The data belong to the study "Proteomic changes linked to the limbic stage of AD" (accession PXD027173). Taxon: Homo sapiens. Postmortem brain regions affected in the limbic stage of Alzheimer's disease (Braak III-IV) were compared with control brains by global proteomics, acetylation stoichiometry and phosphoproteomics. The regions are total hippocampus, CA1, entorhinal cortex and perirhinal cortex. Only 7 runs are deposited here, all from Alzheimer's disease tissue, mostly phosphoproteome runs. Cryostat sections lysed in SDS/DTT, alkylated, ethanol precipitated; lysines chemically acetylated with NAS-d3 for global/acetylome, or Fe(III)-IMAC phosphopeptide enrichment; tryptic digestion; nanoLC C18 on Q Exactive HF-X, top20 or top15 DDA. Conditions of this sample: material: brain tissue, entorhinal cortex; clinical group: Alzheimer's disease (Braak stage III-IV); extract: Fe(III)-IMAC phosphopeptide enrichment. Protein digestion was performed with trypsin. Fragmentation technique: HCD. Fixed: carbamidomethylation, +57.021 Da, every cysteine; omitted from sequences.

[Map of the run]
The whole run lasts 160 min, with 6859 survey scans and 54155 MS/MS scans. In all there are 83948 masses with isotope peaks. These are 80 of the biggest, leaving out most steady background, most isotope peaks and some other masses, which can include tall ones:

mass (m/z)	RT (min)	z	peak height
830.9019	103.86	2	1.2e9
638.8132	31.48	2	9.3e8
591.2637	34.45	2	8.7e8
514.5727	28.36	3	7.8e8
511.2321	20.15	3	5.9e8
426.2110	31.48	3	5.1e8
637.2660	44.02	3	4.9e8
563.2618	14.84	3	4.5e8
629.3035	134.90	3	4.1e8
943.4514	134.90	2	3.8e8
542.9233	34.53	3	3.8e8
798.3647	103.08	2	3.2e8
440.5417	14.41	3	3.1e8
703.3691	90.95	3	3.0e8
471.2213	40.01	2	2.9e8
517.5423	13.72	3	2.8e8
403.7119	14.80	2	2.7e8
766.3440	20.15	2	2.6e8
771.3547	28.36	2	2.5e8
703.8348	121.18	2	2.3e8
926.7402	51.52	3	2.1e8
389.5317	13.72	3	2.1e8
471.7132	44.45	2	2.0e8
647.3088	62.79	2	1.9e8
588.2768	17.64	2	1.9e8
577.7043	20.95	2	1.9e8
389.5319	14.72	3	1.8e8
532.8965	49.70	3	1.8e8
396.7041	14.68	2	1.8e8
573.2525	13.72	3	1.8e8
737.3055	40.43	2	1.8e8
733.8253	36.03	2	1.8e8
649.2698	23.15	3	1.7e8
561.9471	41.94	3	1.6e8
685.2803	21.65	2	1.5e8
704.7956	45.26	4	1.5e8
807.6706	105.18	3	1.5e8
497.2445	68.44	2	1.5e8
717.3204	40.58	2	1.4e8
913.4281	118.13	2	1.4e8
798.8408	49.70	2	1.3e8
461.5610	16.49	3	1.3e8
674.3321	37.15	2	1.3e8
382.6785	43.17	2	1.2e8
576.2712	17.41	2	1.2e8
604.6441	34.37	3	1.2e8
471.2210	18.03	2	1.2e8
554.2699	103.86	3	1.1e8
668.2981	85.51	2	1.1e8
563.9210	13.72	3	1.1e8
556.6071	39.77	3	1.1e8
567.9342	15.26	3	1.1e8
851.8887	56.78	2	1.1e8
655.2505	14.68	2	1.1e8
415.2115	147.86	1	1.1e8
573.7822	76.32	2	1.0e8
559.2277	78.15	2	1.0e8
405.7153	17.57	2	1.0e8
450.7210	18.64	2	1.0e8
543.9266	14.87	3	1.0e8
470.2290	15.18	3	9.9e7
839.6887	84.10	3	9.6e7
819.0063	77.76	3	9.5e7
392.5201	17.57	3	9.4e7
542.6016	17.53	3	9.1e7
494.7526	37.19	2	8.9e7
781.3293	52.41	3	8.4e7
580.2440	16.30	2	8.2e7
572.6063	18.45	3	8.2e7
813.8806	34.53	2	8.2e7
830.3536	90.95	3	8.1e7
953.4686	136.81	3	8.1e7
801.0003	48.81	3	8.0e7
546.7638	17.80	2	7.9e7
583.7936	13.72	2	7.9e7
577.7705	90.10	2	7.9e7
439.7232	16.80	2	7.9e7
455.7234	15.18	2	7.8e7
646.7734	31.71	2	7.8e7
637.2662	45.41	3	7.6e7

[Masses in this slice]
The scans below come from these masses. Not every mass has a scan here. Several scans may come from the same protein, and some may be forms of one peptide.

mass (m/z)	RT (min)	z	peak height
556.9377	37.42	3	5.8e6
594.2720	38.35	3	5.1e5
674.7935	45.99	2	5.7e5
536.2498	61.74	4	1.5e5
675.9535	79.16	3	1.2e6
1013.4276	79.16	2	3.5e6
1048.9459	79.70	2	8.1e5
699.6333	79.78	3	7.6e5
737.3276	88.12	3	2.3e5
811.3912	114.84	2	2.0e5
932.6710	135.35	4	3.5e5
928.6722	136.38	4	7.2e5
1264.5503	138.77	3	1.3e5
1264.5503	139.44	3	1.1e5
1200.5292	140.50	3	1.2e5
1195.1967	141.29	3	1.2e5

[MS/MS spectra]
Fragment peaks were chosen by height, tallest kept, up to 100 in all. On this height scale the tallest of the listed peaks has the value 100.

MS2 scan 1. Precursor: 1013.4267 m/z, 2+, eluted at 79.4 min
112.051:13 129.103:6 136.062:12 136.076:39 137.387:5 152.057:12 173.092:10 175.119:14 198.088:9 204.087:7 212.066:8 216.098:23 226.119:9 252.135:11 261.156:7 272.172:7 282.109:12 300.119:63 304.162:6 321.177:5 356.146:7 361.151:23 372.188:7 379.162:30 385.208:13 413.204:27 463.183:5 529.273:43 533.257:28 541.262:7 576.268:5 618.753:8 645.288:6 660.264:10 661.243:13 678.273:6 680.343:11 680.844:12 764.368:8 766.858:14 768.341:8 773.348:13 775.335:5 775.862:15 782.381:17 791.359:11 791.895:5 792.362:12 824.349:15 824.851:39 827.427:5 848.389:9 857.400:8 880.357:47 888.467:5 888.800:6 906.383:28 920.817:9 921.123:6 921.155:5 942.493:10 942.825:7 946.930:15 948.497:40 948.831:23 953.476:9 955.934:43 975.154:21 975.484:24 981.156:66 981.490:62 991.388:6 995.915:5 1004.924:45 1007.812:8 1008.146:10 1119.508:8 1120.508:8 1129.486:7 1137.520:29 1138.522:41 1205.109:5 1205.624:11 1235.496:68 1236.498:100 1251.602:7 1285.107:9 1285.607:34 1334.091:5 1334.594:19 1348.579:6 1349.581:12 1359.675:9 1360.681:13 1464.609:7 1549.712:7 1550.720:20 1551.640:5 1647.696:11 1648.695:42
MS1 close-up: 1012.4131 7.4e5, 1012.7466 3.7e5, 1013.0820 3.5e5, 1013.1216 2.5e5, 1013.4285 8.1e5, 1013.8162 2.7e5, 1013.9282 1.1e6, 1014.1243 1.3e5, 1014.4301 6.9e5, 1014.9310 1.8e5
What each peak is: 175.119 = y1+ +R | 304.162 = y2+ +E | 529.273 = y4+ +PQ | 880.357 = y7+ +PSS[+79.9663] | 1235.496 = y10+ +PEE | 1348.579 = y11+ +L | 1647.696 = y14+ +PSD | 824.349 = y14++ | 216.098 = b2+ +QS | 379.162 = b3+ +Y | 678.273 = b6+ +PSD | 791.359 = b7+ +L | 782.381 = y7-H3PO4+ | 991.388 = y8-H2O+ | 1137.520 = y10-H3PO4+ | 1549.712 = y14-H3PO4+ | 198.088 = b2-H2O+ | 361.151 = b3-H2O+ | 660.264 = b6-H2O+ | 661.243 = b6-NH3+ | 773.348 = b7-H2O+ | 282.109 = int. PSD-H2O | 300.119 = int. PSD | 356.146 = int. PEE | 413.204 = int. PSDL | 463.183 = int. YPSD | 136.076 = imm(Y) | 1138.522 = y10-H3PO4+ iso1 | 1236.498 = y10+ iso1
Proposed sequence: QSYPSDLPEEPSS[+79.9663]PQER (90%) / QSYPSDLPEEPS[+79.9663]SPQER (5%)
Source protein: Microtubule-associated protein 2 (MAP2, P11137)

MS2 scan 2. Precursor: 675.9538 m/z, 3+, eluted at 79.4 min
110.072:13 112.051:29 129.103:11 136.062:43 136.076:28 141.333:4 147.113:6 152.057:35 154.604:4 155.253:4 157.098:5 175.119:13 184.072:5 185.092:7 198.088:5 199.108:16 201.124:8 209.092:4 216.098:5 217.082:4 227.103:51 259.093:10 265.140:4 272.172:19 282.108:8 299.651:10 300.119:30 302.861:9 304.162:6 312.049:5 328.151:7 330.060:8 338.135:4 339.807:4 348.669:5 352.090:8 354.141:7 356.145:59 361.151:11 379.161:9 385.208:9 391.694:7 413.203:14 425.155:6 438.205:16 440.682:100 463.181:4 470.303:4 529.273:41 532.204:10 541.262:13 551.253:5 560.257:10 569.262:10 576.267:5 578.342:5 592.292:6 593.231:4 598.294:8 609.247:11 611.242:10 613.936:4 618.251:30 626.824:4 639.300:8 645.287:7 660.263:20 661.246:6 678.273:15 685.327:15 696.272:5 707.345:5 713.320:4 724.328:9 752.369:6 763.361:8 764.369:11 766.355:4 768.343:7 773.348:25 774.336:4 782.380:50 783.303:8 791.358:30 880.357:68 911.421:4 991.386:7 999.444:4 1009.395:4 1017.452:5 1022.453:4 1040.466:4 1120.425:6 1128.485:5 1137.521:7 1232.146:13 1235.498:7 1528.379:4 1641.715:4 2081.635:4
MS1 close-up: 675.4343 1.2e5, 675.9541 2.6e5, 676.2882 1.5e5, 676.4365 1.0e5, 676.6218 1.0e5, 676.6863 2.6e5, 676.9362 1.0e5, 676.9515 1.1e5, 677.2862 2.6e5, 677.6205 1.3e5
The same neutral mass as scan 1, in a different charge state and at about the same time. Shared peaks include scan 1's b3+, b6+, b7+, y1+, y2+, y4+, y7+ and y10+.
What each peak is: 175.119 = y1+ +R | 304.162 = y2+ +E | 529.273 = y4+ +PQ | 265.140 = y4++ | 696.272 = y5+ +S[+79.9663] | 783.303 = y6+ +S | 880.357 = y7+ +P | 440.682 = y7++ | 1009.395 = y8+ +E | 1235.498 = y10+ +PE | 618.251 = y10++ | 216.098 = b2+ +QS | 379.161 = b3+ +Y | 678.273 = b6+ +PSD | 791.358 = b7+ +L | 1017.452 = b9+ +PE | 598.294 = y5-H3PO4+ | 299.651 = y5-H3PO4++ | 685.327 = y6-H3PO4+ | 782.380 = y7-H3PO4+ | 391.694 = y7-H3PO4++ | 911.421 = y8-H3PO4+ | 991.386 = y8-H2O+ | 1040.466 = y9-H3PO4+ | 1120.425 = y9-H2O+ | 1137.521 = y10-H3PO4+ | 569.262 = y10-H3PO4++ | 609.247 = y10-H2O++ | 198.088 = b2-H2O+ | 361.151 = b3-H2O+ | 660.263 = b6-H2O+ | 661.246 = b6-NH3+ | 773.348 = b7-H2O+ | 774.336 = b7-NH3+ | 999.444 = b9-H2O+ | 1128.485 = b10-H2O+ | 763.361 = a7+ | 157.098 = int. PS-CO | 185.092 = int. PS | 199.108 = int. PE-CO | 209.092 = int. PE-H2O | 227.103 = int. PE | 259.093 = int. EE | 282.108 = int. PSD-H2O | 300.119 = int. PSD | 338.135 = int. PEE-H2O | 352.090 = int. PSS[+79.9663] | 356.145 = int. PEE | 413.203 = int. PSDL | 463.181 = int. YPSD | 639.300 = int. PSDLPE | 136.076 = imm(Y)
Proposed sequence: QSYPSDLPEEPSS[+79.9663]PQER (99%)
Source protein: Microtubule-associated protein 2 (MAP2, P11137)

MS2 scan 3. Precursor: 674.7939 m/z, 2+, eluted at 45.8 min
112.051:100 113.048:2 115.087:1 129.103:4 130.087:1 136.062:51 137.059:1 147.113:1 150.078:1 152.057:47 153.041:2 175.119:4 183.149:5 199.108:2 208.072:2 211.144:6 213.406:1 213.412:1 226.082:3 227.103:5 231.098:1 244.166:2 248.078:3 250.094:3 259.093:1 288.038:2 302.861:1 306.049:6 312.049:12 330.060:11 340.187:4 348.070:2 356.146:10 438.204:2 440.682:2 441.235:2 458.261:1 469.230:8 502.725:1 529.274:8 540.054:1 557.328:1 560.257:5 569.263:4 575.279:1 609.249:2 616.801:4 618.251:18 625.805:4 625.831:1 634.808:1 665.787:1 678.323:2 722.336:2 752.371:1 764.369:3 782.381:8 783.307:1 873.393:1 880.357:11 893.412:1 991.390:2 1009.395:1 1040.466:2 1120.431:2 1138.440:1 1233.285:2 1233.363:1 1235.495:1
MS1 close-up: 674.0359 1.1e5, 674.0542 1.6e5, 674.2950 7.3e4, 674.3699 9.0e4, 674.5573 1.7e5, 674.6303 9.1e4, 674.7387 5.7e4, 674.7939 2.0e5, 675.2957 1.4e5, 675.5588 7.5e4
Relative to scan 1, the neutral mass is about 677.27 Da lighter. Recurring here: that scan's y1+, y4+, y7+ and y10+.
What each peak is: 175.119 = y1+ +R | 529.274 = y4+ +PQE | 783.307 = y6+ +SS[+79.9663] | 880.357 = y7+ +P | 440.682 = y7++ | 1009.395 = y8+ +E | 1138.440 = y9+ +E | 1235.495 = y10+ +P | 618.251 = y10++ | 211.144 = b2+ +LP | 340.187 = b3+ +E | 469.230 = b4+ +E | 782.381 = y7-H3PO4+ | 991.390 = y8-H2O+ | 1040.466 = y9-H3PO4+ | 1120.431 = y9-H2O+ | 569.263 = y10-H3PO4++ | 609.249 = y10-H2O++ | 722.336 = b7-H3PO4+ | 183.149 = a2+ | 441.235 = a4+ | 625.805 = p-H3PO4++ | 665.787 = p-H2O++ | 356.146 = int. PEE
Proposed sequence: LPEEPSS[+79.9663]PQER (65%) / LPEEPS[+79.9663]SPQER (35%)
Source protein: Microtubule-associated protein 2 (MAP2, P11137)

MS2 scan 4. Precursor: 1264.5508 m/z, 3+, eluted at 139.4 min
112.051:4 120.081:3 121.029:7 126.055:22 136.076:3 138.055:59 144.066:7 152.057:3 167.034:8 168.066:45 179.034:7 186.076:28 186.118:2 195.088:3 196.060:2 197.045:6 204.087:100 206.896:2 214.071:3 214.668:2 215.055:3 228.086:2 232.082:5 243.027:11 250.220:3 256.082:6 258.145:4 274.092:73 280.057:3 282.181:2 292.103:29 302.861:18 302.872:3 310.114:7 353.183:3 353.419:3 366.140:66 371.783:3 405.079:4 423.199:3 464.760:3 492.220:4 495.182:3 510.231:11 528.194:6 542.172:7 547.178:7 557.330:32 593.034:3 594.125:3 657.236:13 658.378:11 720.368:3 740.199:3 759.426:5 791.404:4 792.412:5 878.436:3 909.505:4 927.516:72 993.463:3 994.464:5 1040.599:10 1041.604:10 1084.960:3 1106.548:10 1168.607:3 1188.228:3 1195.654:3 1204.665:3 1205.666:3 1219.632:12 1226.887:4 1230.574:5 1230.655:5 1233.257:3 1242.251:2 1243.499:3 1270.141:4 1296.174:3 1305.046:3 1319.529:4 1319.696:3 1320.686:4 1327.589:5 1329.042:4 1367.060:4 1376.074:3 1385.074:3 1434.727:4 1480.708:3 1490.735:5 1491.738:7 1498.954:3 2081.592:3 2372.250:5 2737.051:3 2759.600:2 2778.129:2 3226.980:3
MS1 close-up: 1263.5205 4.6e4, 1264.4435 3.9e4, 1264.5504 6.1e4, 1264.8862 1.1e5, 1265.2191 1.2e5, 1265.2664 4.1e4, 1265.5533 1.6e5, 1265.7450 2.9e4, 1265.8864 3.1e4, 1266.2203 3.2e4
What each peak is: 557.330 = y5+ | 658.378 = y6+ +T | 759.426 = y7+ +T | 927.516 = y9+ +PA | 1040.599 = y10+ +L | 1490.735 = y14+ | 195.088 = b2+ +GH | 310.114 = b3+ +D | 423.199 = b4+ +L | 510.231 = b5+ +S | 720.368 = b7+ +PL | 791.404 = b8+ +A | 878.436 = b9+ +S | 993.463 = b10+ +D | 1106.548 = b11+ +I | 1219.632 = b12+ +L | 1320.686 = b13+ +T | 1434.727 = b14+ +N | 258.145 = y2-H2O+ | 186.118 = y3-H2O++ | 909.505 = y9-H2O+ | 292.103 = b3-H2O+ | 492.220 = b5-H2O+ | 282.181 = int. PLA | 136.076 = imm(Y) | 1041.604 = y10+ iso1 | 1491.738 = y14+ iso1
Proposed sequence: GHDLSPLASDILTNTS[+79.9663]GS[+79.9663]MDEGDDYLPATTPALEK (50%) / GHDLSPLASDILTNT[+79.9663]SGS[+79.9663]MDEGDDYLPATTPALEK (25%) / GHDLSPLASDILTNT[+79.9663]S[+79.9663]GSMDEGDDYLPATTPALEK (20%)
Source protein: Microtubule-associated protein 2 (MAP2, P11137)

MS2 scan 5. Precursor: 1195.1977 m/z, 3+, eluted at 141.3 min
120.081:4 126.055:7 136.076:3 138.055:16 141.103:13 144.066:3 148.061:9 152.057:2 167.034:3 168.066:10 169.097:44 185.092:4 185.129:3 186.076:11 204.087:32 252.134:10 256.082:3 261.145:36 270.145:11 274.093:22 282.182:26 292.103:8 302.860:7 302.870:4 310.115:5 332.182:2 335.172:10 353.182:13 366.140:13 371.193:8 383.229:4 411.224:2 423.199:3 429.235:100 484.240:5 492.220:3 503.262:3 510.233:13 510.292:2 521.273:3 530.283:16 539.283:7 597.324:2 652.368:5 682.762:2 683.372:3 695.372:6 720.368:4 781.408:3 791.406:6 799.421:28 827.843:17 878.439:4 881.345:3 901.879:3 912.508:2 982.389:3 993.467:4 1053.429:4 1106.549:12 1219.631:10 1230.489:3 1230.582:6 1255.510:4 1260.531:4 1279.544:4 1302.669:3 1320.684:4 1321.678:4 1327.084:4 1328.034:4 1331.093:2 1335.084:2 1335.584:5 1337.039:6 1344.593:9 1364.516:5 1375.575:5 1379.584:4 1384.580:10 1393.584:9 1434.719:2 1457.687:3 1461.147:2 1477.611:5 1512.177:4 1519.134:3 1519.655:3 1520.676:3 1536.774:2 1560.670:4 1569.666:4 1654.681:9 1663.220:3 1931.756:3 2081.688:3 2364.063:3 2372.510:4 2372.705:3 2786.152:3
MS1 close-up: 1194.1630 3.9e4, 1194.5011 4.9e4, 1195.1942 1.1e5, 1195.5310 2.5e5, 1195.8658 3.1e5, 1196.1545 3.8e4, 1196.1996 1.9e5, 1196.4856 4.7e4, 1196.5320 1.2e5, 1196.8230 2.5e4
What each peak is: 148.061 = y1+ +E | 261.145 = y2+ +L | 332.182 = y3+ +A | 429.235 = y4+ +P | 530.283 = y5+ +T | 799.421 = y8+ +PAT | 912.508 = y9+ +L | 310.115 = b3+ +GHD | 423.199 = b4+ +L | 510.233 = b5+ +S | 720.368 = b7+ +PL | 791.406 = b8+ +A | 878.439 = b9+ +S | 993.467 = b10+ +D | 1106.549 = b11+ +I | 1219.631 = b12+ +L | 1320.684 = b13+ +T | 1434.719 = b14+ +N | 411.224 = y4-H2O+ | 781.408 = y8-H2O+ | 292.103 = b3-H2O+ | 492.220 = b5-H2O+ | 1302.669 = b13-H2O+ | 1328.034 = b25-NH3++ | 1384.580 = b26-NH3++ | 1519.134 = b29-NH3++ | 1569.666 = b30-NH3++ | 252.134 = int. PAT-H2O | 270.145 = int. PAT | 282.182 = int. PLA | 371.193 = int. PATT | 383.229 = int. LPAT | 484.240 = int. PLASD | 539.283 = int. PATTPA | 597.324 = int. PLASDI | 136.076 = imm(Y) | 1321.678 = b13+ iso1
Proposed sequence: GHDLSPLASDILTNTSGS[+79.9663]MDEGDDYLPATTPALE (35%) / GHDLSPLASDILTNTS[+79.9663]GSMDEGDDYLPATTPALE (30%) / GHDLSPLASDILTNT[+79.9663]SGSMDEGDDYLPATTPALE (15%) / GHDLSPLASDILTNTSGSMDEGDDY[+79.9663]LPATTPALE (10%)
Source protein: Microtubule-associated protein 2 (MAP2, P11137)

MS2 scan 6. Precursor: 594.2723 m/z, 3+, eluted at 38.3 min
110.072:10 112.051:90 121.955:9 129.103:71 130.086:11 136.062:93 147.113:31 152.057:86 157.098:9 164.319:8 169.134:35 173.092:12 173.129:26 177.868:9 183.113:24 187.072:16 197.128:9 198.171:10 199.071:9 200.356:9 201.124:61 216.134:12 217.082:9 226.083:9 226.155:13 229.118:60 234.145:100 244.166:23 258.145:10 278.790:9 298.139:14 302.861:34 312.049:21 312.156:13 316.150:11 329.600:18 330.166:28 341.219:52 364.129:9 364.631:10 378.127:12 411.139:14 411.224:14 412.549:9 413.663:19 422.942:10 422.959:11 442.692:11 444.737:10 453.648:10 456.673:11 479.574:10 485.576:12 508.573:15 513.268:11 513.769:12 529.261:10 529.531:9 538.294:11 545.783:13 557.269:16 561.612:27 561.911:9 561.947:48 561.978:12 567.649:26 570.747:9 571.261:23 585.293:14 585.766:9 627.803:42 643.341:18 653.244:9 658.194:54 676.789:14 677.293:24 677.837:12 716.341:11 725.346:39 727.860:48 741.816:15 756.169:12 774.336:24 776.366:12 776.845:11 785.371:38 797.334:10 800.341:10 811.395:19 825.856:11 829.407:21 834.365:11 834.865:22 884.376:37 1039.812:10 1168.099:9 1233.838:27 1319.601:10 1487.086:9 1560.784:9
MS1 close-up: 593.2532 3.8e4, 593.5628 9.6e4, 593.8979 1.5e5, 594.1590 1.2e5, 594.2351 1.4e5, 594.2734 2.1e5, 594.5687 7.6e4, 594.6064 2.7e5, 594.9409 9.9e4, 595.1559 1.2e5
What each peak is: 147.113 = y1+ +K | 234.145 = y2+ +S | 557.269 = y5+ +HAD | 676.789 = y11++ | 776.845 = y13++ +TV | 834.365 = y14++ +D | 229.118 = b2+ +LD | 330.166 = b3+ +T | 774.336 = b13++ | 129.103 = y1-H2O+ | 130.086 = y1-NH3+ | 216.134 = y2-H2O+ | 884.376 = y8-H3PO4+ | 442.692 = y8-H3PO4++ | 571.261 = y10-H3PO4++ | 627.803 = y11-H3PO4++ | 727.860 = y13-H3PO4++ | 785.371 = y14-H3PO4++ | 825.856 = y14-NH3++ | 312.156 = b3-H2O+ | 411.224 = b4-H2O+ | 725.346 = b13-H3PO4++ | 201.124 = a2+ | 561.612 = p-H3PO4+++ | 298.139 = int. DTV-H2O | 316.150 = int. DTV | 110.072 = imm(H) | 561.947 = p-H3PO4+++ iso1
Proposed sequence: LDTVLEKS[+79.9663]EEHADSK (99%)
Source protein: Microtubule-associated protein 2 (MAP2, P11137)

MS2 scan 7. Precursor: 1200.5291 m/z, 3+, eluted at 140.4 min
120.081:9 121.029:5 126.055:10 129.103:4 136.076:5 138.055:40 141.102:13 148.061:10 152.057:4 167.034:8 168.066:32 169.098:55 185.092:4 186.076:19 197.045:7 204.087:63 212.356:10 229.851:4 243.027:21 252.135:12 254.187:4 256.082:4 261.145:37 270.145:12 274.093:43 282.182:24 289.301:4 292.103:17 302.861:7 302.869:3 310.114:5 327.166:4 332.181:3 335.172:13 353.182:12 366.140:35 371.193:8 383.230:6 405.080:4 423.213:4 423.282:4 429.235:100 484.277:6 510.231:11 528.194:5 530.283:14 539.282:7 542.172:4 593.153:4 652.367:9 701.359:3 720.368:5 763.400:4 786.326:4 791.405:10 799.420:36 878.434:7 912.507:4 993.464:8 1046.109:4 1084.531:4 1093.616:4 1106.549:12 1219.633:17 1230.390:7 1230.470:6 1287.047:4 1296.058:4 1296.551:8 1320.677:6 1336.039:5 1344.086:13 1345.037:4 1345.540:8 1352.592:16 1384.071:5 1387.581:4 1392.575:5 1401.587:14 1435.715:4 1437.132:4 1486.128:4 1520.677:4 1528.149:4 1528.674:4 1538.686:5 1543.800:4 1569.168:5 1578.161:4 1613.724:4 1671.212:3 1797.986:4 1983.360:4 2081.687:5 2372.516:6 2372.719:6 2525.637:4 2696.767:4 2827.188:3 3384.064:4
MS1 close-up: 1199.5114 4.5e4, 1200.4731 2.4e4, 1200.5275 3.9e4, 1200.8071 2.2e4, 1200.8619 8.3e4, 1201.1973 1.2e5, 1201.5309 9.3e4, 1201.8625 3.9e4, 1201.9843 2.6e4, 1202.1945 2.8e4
What each peak is: 148.061 = y1+ +E | 261.145 = y2+ +L | 332.181 = y3+ +A | 429.235 = y4+ +P | 530.283 = y5+ +T | 799.420 = y8+ +PAT | 912.507 = y9+ +L | 310.114 = b3+ +GHD | 510.231 = b5+ +LS | 720.368 = b7+ +PL | 791.405 = b8+ +A | 878.434 = b9+ +S | 993.464 = b10+ +D | 1106.549 = b11+ +I | 1219.633 = b12+ +L | 1320.677 = b13+ +T | 292.103 = b3-H2O+ | 1392.575 = b26-NH3++ | 252.135 = int. PAT-H2O | 270.145 = int. PAT | 282.182 = int. PLA | 371.193 = int. PATT | 383.230 = int. LPAT | 539.282 = int. PATTPA | 136.076 = imm(Y)
Proposed sequence: GHDLSPLASDILTNTSGS[+79.9663]M[+15.9949]DEGDDYLPATTPALE (30%) / GHDLSPLASDILTNTS[+79.9663]GSM[+15.9949]DEGDDYLPATTPALE (30%) / GHDLSPLASDILTNT[+79.9663]SGSM[+15.9949]DEGDDYLPATTPALE (15%) / GHDLSPLASDILTNTSGSM[+15.9949]DEGDDY[+79.9663]LPATTPALE (15%)
Source protein: Microtubule-associated protein 2 (MAP2, P11137)

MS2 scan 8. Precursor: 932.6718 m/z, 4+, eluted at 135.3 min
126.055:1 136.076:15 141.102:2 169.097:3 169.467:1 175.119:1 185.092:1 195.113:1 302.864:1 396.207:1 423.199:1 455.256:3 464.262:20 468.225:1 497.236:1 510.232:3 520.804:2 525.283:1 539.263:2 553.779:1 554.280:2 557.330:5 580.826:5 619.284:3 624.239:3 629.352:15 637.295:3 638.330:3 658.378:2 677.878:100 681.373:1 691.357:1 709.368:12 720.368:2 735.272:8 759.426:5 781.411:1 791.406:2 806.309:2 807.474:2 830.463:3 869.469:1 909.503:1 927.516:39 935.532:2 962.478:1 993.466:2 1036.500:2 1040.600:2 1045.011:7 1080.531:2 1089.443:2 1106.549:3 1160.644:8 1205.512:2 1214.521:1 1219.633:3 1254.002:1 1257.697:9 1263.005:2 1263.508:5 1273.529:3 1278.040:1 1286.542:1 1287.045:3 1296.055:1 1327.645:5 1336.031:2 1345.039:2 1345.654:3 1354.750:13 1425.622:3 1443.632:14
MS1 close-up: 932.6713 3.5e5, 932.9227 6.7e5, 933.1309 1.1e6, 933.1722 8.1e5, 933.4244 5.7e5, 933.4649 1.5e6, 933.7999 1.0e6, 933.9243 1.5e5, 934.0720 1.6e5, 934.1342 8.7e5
What each peak is: 557.330 = y5+ | 658.378 = y6+ +T | 759.426 = y7+ +T | 830.463 = y8+ +A | 927.516 = y9+ +P | 464.262 = y9++ | 1040.600 = y10+ +L | 520.804 = y10++ | 1425.622 = y26++ | 423.199 = b4+ | 510.232 = b5+ +S | 720.368 = b7+ +PL | 791.406 = b8+ +A | 396.207 = b8++ | 993.466 = b10+ +SD | 497.236 = b10++ | 1106.549 = b11+ +I | 553.779 = b11++ | 1219.633 = b12+ +L | 1263.005 = b24++ | 909.503 = y9-H2O+ | 455.256 = y9-H2O++ | 1254.002 = b24-H2O++ | 1336.031 = b25-NH3++ | 136.076 = imm(Y) | 554.280 = b11++ iso1 | 1263.508 = b24++ iso1
Proposed sequence: GHDLSPLASDILTNTS[+79.9663]GSM[+15.9949]DEGDDYLPATTPALEK (25%) / GHDLSPLASDILTNTSGS[+79.9663]M[+15.9949]DEGDDYLPATTPALEK (20%) / GHDLSPLASDILT[+79.9663]NTSGSM[+15.9949]DEGDDYLPATTPALEK (15%) / GHDLSPLASDILTNT[+79.9663]SGSM[+15.9949]DEGDDYLPATTPALEK (15%)
Source protein: Microtubule-associated protein 2 (MAP2, P11137), if the peptide is right

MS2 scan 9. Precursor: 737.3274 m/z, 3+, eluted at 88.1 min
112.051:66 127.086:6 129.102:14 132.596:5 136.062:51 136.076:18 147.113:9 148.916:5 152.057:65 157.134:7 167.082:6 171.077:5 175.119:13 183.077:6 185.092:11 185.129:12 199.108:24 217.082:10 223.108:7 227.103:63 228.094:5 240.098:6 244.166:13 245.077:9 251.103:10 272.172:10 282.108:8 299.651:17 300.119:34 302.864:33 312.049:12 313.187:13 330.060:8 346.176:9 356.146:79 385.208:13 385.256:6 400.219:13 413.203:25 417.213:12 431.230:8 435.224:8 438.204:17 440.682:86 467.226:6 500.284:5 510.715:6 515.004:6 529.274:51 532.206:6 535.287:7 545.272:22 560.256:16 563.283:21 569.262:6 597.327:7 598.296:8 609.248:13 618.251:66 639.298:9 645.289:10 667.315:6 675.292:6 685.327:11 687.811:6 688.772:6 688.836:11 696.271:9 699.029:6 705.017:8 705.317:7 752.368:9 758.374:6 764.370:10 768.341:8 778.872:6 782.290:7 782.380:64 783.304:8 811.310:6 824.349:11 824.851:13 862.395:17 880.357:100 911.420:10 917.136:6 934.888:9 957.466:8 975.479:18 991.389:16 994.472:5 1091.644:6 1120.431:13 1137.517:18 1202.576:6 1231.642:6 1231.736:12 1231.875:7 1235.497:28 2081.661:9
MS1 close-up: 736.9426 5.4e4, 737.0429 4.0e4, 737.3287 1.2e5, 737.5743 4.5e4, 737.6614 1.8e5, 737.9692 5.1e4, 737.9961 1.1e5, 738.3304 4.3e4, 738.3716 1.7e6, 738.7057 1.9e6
Compared with scan 2, the neutral mass is about 184.12 Da heavier. Shared peaks include that scan's y1+, y4+, y5+, y6+, y7+, y7++, y10+ and y10++. Shifted by that mass: scan 2's b2+ to 400.219 (b4+ here), b3+ to 563.283 (b5+ here), b6+ to 862.395 (b8+ here), b7+ to 975.479 (b9+ here).
What each peak is: 175.119 = y1+ +R | 529.274 = y4+ +PQE | 696.271 = y5+ +S[+79.9663] | 783.304 = y6+ +S | 880.357 = y7+ +P | 440.682 = y7++ | 1235.497 = y10+ +PEE | 618.251 = y10++ | 824.349 = y14++ | 185.129 = b2+ +LA | 313.187 = b3+ +Q | 400.219 = b4+ +S | 563.283 = b5+ +Y | 862.395 = b8+ +PSD | 975.479 = b9+ +L | 598.296 = y5-H3PO4+ | 299.651 = y5-H3PO4++ | 685.327 = y6-H3PO4+ | 782.380 = y7-H3PO4+ | 911.420 = y8-H3PO4+ | 991.389 = y8-H2O+ | 1120.431 = y9-H2O+ | 1137.517 = y10-H3PO4+ | 569.262 = y10-H3PO4++ | 609.248 = y10-H2O++ | 545.272 = b5-H2O+ | 957.466 = b9-H2O+ | 157.134 = a2+ | 535.287 = a5+ | 167.082 = int. PS-H2O | 185.092 = int. PS | 199.108 = int. PE-CO | 223.108 = int. SY-CO | 227.103 = int. PE | 251.103 = int. SY | 282.108 = int. PSD-H2O | 300.119 = int. PSD | 356.146 = int. PEE | 413.203 = int. PSDL | 639.298 = int. PSDLPE | 136.076 = imm(Y) | 824.851 = y14++ iso1
Proposed sequence: LAQSYPSDLPEEPSS[+79.9663]PQER (99%)
Source protein: Microtubule-associated protein 2 (MAP2, P11137)

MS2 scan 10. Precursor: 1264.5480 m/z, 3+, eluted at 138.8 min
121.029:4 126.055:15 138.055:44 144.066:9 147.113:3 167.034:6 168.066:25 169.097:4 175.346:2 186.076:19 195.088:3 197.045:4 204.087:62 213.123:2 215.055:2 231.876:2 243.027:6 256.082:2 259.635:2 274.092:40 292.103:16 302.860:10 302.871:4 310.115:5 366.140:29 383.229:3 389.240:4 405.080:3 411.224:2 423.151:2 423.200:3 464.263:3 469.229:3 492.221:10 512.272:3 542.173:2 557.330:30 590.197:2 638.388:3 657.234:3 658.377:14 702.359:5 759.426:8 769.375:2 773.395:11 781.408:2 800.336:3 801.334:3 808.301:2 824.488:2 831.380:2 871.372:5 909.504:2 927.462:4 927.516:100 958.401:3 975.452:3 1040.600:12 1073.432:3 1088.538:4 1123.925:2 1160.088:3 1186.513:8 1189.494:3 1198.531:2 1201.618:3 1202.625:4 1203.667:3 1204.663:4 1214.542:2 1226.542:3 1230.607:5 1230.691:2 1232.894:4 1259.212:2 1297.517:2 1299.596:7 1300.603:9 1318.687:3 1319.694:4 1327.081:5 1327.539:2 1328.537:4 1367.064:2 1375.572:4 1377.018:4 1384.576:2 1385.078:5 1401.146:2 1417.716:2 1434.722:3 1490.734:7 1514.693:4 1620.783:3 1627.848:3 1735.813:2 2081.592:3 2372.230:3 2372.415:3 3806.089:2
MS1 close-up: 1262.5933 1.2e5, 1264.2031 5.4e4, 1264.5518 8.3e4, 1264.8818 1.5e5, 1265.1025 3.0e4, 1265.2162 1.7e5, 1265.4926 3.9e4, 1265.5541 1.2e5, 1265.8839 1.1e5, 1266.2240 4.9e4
What each peak is: 147.113 = y1+ +K | 389.240 = y3+ +LE | 557.330 = y5+ +PA | 658.377 = y6+ +T | 759.426 = y7+ +T | 927.516 = y9+ +PA | 464.263 = y9++ | 1040.600 = y10+ +L | 1203.667 = y11+ +Y | 1318.687 = y12+ +D | 1490.734 = y14+ +GD | 195.088 = b2+ +GH | 310.115 = b3+ +D | 423.200 = b4+ +L | 590.197 = b5+ +S[+79.9663] | 800.336 = b7+ +PL | 871.372 = b8+ +A | 958.401 = b9+ +S | 1073.432 = b10+ +D | 1186.513 = b11+ +I | 1299.596 = b12+ +L | 1514.693 = b14+ +TN | 909.504 = y9-H2O+ | 292.103 = b3-H2O+ | 492.221 = b5-H3PO4+ | 702.359 = b7-H3PO4+ | 773.395 = b8-H3PO4+ | 975.452 = b10-H3PO4+ | 1088.538 = b11-H3PO4+ | 1201.618 = b12-H3PO4+ | 1327.539 = b25-H3PO4++ | 383.229 = int. LPAT | 411.224 = int. PALE | 1202.625 = b12-H3PO4+ iso1 | 1204.663 = y11+ iso1 | 1300.603 = b12+ iso1 | 1319.694 = y12+ iso1
Proposed sequence: GHDLS[+79.9663]PLASDILTNTS[+79.9663]GSMDEGDDYLPATTPALEK (40%) / GHDLS[+79.9663]PLASDILTNTSGS[+79.9663]MDEGDDYLPATTPALEK (40%) / GHDLS[+79.9663]PLASDILTNT[+79.9663]SGSMDEGDDYLPATTPALEK (20%)
Source protein: Microtubule-associated protein 2 (MAP2, P11137)

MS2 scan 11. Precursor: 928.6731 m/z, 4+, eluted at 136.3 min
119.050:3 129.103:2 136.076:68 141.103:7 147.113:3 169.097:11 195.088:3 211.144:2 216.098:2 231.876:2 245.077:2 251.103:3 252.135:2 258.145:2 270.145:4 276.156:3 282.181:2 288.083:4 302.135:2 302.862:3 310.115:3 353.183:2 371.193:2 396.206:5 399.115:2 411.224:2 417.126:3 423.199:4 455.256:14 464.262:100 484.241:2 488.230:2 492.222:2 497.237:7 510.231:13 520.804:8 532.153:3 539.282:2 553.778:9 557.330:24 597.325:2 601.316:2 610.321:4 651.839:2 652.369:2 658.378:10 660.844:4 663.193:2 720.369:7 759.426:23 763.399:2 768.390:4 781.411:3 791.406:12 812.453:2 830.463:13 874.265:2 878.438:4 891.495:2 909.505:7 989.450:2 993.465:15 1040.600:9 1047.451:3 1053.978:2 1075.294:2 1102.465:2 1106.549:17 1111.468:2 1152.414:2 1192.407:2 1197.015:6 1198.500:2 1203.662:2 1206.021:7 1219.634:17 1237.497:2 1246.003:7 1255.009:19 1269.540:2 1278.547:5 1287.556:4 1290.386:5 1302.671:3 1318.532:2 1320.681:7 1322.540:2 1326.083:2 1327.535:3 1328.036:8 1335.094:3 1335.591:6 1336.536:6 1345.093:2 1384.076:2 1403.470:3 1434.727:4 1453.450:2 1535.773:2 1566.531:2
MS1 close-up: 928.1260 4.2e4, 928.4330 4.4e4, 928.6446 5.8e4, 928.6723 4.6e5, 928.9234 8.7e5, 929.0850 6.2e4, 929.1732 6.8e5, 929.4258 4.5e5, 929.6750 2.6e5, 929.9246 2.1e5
What each peak is: 147.113 = y1+ +K | 276.156 = y2+ +E | 557.330 = y5+ +PAL | 658.378 = y6+ +T | 759.426 = y7+ +T | 830.463 = y8+ +A | 464.262 = y9++ +P | 1040.600 = y10+ +L | 520.804 = y10++ | 1203.662 = y11+ +Y | 195.088 = b2+ +GH | 310.115 = b3+ +D | 423.199 = b4+ +L | 510.231 = b5+ +S | 720.369 = b7+ +PL | 791.406 = b8+ +A | 396.206 = b8++ | 878.438 = b9+ +S | 993.465 = b10+ +D | 497.237 = b10++ | 1106.549 = b11+ +I | 553.778 = b11++ | 1219.634 = b12+ +L | 610.321 = b12++ | 1320.681 = b13+ +T | 660.844 = b13++ | 1434.727 = b14+ +N | 1535.773 = b15+ +T | 768.390 = b15++ | 1111.468 = b21++ | 1255.009 = b24++ +GDD | 1336.536 = b25++ +Y | 129.103 = y1-H2O+ | 258.145 = y2-H2O+ | 812.453 = y8-H2O+ | 909.505 = y9-H2O+ | 455.256 = y9-H2O++ | 492.222 = b5-H2O+ | 488.230 = b10-H2O++ | 601.316 = b12-H2O++ | 1302.671 = b13-H2O+ | 651.839 = b13-H2O++ | 1102.465 = b21-H2O++ | 1206.021 = b24-H3PO4++ | 1246.003 = b24-H2O++ | 1287.556 = b25-H3PO4++ | 1327.535 = b25-H2O++ | 1328.036 = b25-NH3++ | 1384.076 = b26-H2O++ | 141.103 = int. PA-CO | 169.097 = int. PA | 211.144 = int. PL | 216.098 = int. TN | 245.077 = int. DE | 252.135 = int. PAT-H2O | 270.145 = int. PAT | 282.181 = int. PLA | 288.083 = int. GDD | 371.193 = int. PATT | 411.224 = int. PALE | 417.126 = int. DEGD | 484.241 = int. PLASD | 539.282 = int. PATTPA | 597.325 = int. PLASDI | 136.076 = imm(Y)
Proposed sequence: GHDLSPLASDILTNTSGS[+79.9663]MDEGDDYLPATTPALEK (50%) / GHDLSPLASDILTNTS[+79.9663]GSMDEGDDYLPATTPALEK (45%)
Source protein: Microtubule-associated protein 2 (MAP2, P11137)

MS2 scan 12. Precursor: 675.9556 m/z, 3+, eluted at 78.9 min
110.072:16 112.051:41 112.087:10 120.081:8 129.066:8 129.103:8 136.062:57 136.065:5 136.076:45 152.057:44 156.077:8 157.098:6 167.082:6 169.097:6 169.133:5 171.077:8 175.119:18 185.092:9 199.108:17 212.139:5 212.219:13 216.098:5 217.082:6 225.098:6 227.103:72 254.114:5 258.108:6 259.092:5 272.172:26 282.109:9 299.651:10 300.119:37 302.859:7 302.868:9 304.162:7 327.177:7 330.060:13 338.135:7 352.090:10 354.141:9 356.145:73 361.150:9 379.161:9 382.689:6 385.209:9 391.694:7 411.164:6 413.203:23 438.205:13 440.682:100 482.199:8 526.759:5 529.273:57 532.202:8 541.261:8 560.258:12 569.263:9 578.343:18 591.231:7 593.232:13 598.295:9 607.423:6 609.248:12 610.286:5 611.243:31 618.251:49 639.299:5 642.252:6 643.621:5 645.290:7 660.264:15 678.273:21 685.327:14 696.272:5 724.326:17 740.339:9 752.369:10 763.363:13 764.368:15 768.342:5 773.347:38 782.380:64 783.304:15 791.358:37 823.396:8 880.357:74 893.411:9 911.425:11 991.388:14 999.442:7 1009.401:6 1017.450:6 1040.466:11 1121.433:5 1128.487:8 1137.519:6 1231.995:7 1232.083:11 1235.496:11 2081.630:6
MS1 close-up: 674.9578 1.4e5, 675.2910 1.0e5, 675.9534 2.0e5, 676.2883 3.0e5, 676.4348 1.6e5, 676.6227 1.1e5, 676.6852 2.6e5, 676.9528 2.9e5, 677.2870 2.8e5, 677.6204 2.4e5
Same precursor as scan 2. Recurring here: that scan's y4+, y5+, y6+, y7+, y7++, y8+, y10+ and y10++.
What each peak is: 175.119 = y1+ +R | 304.162 = y2+ +E | 529.273 = y4+ +PQ | 696.272 = y5+ +S[+79.9663] | 783.304 = y6+ +S | 880.357 = y7+ +P | 440.682 = y7++ | 1009.401 = y8+ +E | 1235.496 = y10+ +PE | 618.251 = y10++ | 216.098 = b2+ +QS | 379.161 = b3+ +Y | 678.273 = b6+ +PSD | 791.358 = b7+ +L | 1017.450 = b9+ +PE | 598.295 = y5-H3PO4+ | 299.651 = y5-H3PO4++ | 685.327 = y6-H3PO4+ | 782.380 = y7-H3PO4+ | 391.694 = y7-H3PO4++ | 911.425 = y8-H3PO4+ | 991.388 = y8-H2O+ | 1040.466 = y9-H3PO4+ | 1137.519 = y10-H3PO4+ | 569.263 = y10-H3PO4++ | 609.248 = y10-H2O++ | 361.150 = b3-H2O+ | 660.264 = b6-H2O+ | 773.347 = b7-H2O+ | 999.442 = b9-H2O+ | 1128.487 = b10-H2O+ | 763.363 = a7+ | 157.098 = int. PS-CO | 167.082 = int. PS-H2O | 185.092 = int. PS | 199.108 = int. PE-CO | 227.103 = int. PE | 258.108 = int. QE | 259.092 = int. EE | 282.109 = int. PSD-H2O | 300.119 = int. PSD | 338.135 = int. PEE-H2O | 352.090 = int. PSS[+79.9663] | 356.145 = int. PEE | 413.203 = int. PSDL | 639.299 = int. PSDLPE | 112.087 = imm(R-NH3) | 136.076 = imm(Y)
Proposed sequence: QSYPSDLPEEPSS[+79.9663]PQER (99%)
Source protein: Microtubule-associated protein 2 (MAP2, P11137)

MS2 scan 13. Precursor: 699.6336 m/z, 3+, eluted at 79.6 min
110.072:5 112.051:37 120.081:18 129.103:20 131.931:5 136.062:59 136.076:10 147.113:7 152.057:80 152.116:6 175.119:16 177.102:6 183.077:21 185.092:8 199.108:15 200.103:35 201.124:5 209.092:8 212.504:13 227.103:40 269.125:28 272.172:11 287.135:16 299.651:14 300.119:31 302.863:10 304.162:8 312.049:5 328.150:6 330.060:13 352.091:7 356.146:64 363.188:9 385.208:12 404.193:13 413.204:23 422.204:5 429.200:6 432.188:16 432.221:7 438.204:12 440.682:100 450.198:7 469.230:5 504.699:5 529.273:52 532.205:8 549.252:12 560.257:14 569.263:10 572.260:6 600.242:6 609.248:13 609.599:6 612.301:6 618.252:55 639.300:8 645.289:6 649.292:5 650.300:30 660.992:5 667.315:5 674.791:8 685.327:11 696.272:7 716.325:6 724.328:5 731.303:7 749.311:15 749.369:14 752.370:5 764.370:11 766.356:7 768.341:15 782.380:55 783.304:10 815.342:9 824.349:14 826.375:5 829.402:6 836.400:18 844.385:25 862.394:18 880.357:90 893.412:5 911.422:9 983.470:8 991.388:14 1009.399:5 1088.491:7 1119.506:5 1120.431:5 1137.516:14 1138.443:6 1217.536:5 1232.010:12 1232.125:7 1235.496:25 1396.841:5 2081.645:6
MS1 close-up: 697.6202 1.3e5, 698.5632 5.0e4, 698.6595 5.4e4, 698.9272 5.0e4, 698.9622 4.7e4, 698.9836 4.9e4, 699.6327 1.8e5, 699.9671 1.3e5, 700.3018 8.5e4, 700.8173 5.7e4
Against scan 12, the neutral mass is about 71.03 Da heavier. Recurring here: scan 12's y4+, y5+, y6+, y7+, y7++, y8+, y10+ and y10++. Moved by the same mass: that scan's b2+ to 287.135 (b3+ here), b3+ to 450.198 (b4+ here), b6+ to 749.311 (b7+ here), b7+ to 862.394 (b8+ here), b9+ to 1088.491 (b10+ here).
What each peak is: 175.119 = y1+ +R | 304.162 = y2+ +E | 432.221 = y3+ +Q | 529.273 = y4+ +P | 696.272 = y5+ +S[+79.9663] | 783.304 = y6+ +S | 880.357 = y7+ +P | 440.682 = y7++ | 1009.399 = y8+ +E | 1138.443 = y9+ +E | 1235.496 = y10+ +P | 618.252 = y10++ | 674.791 = y11++ +L | 824.349 = y14++ +PSD | 200.103 = b2+ +AQ | 287.135 = b3+ +S | 450.198 = b4+ +Y | 749.311 = b7+ +PSD | 862.394 = b8+ +L | 1088.491 = b10+ +PE | 1217.536 = b11+ +E | 299.651 = y5-H3PO4++ | 685.327 = y6-H3PO4+ | 782.380 = y7-H3PO4+ | 911.422 = y8-H3PO4+ | 991.388 = y8-H2O+ | 1120.431 = y9-H2O+ | 1137.516 = y10-H3PO4+ | 569.263 = y10-H3PO4++ | 609.248 = y10-H2O++ | 815.342 = y14-H2O++ | 183.077 = b2-NH3+ | 269.125 = b3-H2O+ | 432.188 = b4-H2O+ | 731.303 = b7-H2O+ | 844.385 = b8-H2O+ | 422.204 = a4+ | 185.092 = int. PS | 199.108 = int. PE-CO | 209.092 = int. PE-H2O | 227.103 = int. PE | 300.119 = int. PSD | 352.091 = int. PSS[+79.9663] | 356.146 = int. PEE | 413.204 = int. PSDL | 469.230 = int. LPEE | 639.300 = int. PSDLPE | 136.076 = imm(Y)
Proposed sequence: AQSYPSDLPEEPSS[+79.9663]PQER (99%)
Source protein: Microtubule-associated protein 2 (MAP2, P11137)

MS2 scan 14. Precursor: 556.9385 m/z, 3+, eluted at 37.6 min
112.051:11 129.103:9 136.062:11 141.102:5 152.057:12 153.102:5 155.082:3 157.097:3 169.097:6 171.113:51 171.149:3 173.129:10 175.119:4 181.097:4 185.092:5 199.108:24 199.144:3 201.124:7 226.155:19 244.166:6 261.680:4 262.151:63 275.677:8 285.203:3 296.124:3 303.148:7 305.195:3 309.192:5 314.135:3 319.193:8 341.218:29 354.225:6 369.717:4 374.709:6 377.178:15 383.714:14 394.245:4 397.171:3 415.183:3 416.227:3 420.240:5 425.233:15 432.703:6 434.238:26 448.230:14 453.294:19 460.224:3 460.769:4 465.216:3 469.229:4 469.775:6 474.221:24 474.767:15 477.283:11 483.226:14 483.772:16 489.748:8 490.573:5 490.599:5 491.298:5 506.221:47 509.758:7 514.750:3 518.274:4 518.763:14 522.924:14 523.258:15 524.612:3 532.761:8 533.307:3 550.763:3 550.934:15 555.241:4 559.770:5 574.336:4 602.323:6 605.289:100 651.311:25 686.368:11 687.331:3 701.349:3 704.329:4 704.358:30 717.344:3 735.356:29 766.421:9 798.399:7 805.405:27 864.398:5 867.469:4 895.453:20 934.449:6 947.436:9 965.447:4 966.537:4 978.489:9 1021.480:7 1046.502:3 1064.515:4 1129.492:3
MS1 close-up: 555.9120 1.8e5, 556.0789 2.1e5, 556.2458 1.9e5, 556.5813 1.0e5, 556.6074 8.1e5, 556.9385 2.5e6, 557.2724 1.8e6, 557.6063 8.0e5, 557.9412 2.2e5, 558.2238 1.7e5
What each peak is: 175.119 = y1+ +R | 262.151 = y2+ +S | 377.178 = y3+ +D | 506.221 = y4+ +E | 605.289 = y5+ +V | 303.148 = y5++ | 704.358 = y6+ +V | 805.405 = y7+ +T | 934.449 = y8+ +E | 1021.480 = y9+ +S | 559.770 = y10++ +P | 285.203 = b2+ +RK | 735.356 = b6+ | 864.398 = b7+ +E | 432.703 = b7++ | 965.447 = b8+ +T | 483.226 = b8++ | 1064.515 = b9+ +V | 532.761 = b9++ | 704.329 = b12++ +VED | 687.331 = y6-NH3+ | 550.763 = y10-H2O++ | 354.225 = b3-H3PO4+ | 453.294 = b4-H3PO4+ | 275.677 = b5-H3PO4++ | 717.344 = b6-H2O+ | 319.193 = b6-H3PO4++ | 766.421 = b7-H3PO4+ | 383.714 = b7-H3PO4++ | 867.469 = b8-H3PO4+ | 947.436 = b8-H2O+ | 434.238 = b8-H3PO4++ | 474.221 = b8-H2O++ | 966.537 = b9-H3PO4+ | 1046.502 = b9-H2O+ | 483.772 = b9-H3PO4++ | 533.307 = b10-H3PO4++ | 550.934 = p-H2O+++ | 157.097 = int. PS-CO | 171.149 = int. VV-CO | 173.129 = int. TV-CO | 185.092 = int. PS | 199.144 = int. VV | 201.124 = int. TV | 296.124 = int. PSE-H2O | 314.135 = int. PSE | 415.183 = int. PSET
Proposed sequence: RKS[+79.9663]VPSETVVEDSR (99%)
Source protein: Microtubule-associated protein 2 (MAP2, P11137)

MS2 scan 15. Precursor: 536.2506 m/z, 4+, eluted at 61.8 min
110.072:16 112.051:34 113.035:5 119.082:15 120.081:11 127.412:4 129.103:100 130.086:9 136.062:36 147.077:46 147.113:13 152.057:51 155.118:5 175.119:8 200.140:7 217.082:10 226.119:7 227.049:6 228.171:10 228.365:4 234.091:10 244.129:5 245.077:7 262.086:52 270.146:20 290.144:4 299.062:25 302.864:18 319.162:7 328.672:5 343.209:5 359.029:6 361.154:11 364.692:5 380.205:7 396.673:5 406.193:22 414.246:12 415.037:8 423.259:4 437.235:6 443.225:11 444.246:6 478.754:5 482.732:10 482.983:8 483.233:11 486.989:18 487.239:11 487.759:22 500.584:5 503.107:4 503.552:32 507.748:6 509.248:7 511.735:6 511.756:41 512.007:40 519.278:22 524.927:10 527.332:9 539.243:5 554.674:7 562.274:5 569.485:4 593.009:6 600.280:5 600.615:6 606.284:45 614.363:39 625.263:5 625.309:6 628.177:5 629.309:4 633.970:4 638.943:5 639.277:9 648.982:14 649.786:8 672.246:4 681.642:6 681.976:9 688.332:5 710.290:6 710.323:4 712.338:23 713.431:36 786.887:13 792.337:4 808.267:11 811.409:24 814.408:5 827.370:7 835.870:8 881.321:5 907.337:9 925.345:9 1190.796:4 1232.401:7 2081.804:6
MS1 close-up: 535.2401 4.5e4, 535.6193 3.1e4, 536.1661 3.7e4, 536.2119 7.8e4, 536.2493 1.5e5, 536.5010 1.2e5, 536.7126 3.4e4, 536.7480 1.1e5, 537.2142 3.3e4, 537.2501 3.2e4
What each peak is: 147.113 = y1+ +K | 319.162 = y3+ +GD | 406.193 = y4+ +S | 519.278 = y5+ +I | 328.672 = y6++ +H | 814.408 = y8+ +SA | 443.225 = y9++ +A | 507.748 = y10++ +E | 629.309 = y12++ +DK | 835.870 = y15++ +FS[+79.9663]V | 638.943 = y17+++ +DE | 681.642 = y18+++ +K | 228.171 = b2+ +VK | 129.103 = y1-H2O+ | 130.086 = y1-NH3+ | 244.129 = y2-H2O+ | 786.887 = y15-H3PO4++ | 827.370 = y15-NH3++ | 688.332 = b6-H3PO4+ | 511.756 = p-H3PO4++++ | 110.072 = imm(H) | 120.081 = imm(F) | 512.007 = p-H3PO4++++ iso1 | 639.277 = y17+++ iso1 | 681.976 = y18+++ iso1
Proposed sequence: VKDEFS[+79.9663]VDKEASAHISGDK (99%)
Source protein: Microtubule-associated protein 2 (MAP2, P11137)

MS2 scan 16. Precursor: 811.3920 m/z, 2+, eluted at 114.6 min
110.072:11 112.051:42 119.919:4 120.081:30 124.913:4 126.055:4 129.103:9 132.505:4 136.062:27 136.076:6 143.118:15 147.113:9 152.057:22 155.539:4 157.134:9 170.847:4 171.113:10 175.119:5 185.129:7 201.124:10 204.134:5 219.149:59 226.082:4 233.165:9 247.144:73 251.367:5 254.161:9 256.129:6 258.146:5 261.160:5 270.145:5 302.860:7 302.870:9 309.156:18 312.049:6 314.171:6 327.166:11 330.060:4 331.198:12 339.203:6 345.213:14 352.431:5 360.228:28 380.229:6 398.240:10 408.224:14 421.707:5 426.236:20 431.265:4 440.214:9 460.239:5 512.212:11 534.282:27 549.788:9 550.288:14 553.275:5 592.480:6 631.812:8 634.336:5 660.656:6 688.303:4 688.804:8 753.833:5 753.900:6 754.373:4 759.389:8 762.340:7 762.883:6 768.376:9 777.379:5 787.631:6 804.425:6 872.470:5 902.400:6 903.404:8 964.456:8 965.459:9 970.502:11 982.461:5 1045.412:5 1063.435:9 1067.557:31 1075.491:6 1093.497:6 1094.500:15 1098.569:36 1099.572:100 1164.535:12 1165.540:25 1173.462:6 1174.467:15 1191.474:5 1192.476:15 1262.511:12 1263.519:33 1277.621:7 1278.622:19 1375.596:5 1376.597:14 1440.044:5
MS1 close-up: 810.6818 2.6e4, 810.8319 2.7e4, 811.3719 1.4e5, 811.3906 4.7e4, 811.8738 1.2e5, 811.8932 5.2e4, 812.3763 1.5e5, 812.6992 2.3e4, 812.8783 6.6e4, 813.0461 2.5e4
What each peak is: 147.113 = y1+ +K | 331.198 = y3+ +PS | 460.239 = y4+ +E | 759.389 = y7+ +AEV | 872.470 = y8+ +I | 1098.569 = y10+ +PE | 549.788 = y10++ | 171.113 = b2+ +GL | 258.146 = b3+ +S | 129.103 = y1-H2O+ | 314.171 = y3-NH3+ | 327.166 = b4-H3PO4+ | 426.236 = b5-H3PO4+ | 143.118 = a2+
Proposed sequence: GLSS[+79.9663]VPEIAEVEPSK (85%) / GLS[+79.9663]SVPEIAEVEPSK (5%)
Source protein: Microtubule-associated protein 2 (MAP2, P11137)

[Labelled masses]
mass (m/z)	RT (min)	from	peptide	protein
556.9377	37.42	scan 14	RKS[+79.9663]VPSETVVEDSR	MAP2
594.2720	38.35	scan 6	LDTVLEKS[+79.9663]EEHADSK	MAP2
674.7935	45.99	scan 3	LPEEPSS[+79.9663]PQER (site uncertain)	MAP2
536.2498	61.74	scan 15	VKDEFS[+79.9663]VDKEASAHISGDK	MAP2
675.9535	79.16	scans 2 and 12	QSYPSDLPEEPSS[+79.9663]PQER	MAP2
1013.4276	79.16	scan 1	QSYPSDLPEEPSS[+79.9663]PQER (site uncertain)	MAP2
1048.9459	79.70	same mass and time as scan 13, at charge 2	AQSYPSDLPEEPSS[+79.9663]PQER	MAP2
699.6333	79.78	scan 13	AQSYPSDLPEEPSS[+79.9663]PQER	MAP2
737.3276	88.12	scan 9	LAQSYPSDLPEEPSS[+79.9663]PQER	MAP2
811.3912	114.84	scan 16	GLSS[+79.9663]VPEIAEVEPSK (site uncertain)	MAP2
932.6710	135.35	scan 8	GHDLSPLASDILTNTS[+79.9663]GSM[+15.9949]DEGDDYLPATTPALEK (only a guess)	MAP2, if the peptide is right
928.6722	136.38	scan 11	GHDLSPLASDILTNTSGS[+79.9663]MDEGDDYLPATTPALEK (site uncertain)	MAP2
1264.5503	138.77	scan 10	GHDLS[+79.9663]PLASDILTNTS[+79.9663]GSMDEGDDYLPATTPALEK (site uncertain)	MAP2
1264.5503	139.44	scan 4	GHDLSPLASDILTNTS[+79.9663]GS[+79.9663]MDEGDDYLPATTPALEK (site uncertain)	MAP2
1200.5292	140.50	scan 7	GHDLSPLASDILTNTSGS[+79.9663]M[+15.9949]DEGDDYLPATTPALE (site uncertain)	MAP2
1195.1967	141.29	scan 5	GHDLSPLASDILTNTSGS[+79.9663]MDEGDDYLPATTPALE (site uncertain)	MAP2

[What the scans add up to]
- Scans 1, 2, 3, 4, 5, 6, 7, 9, 10, 11, 12, 13, 14, 15 and 16: 10 peptides of Microtubule-associated protein 2 (MAP2, P11137). These scans cover residues 640-658, 721-755, 831-844, 925-943, 960-974 and 1018-1032 of its 1827 residues. Scan 8 may belong here too.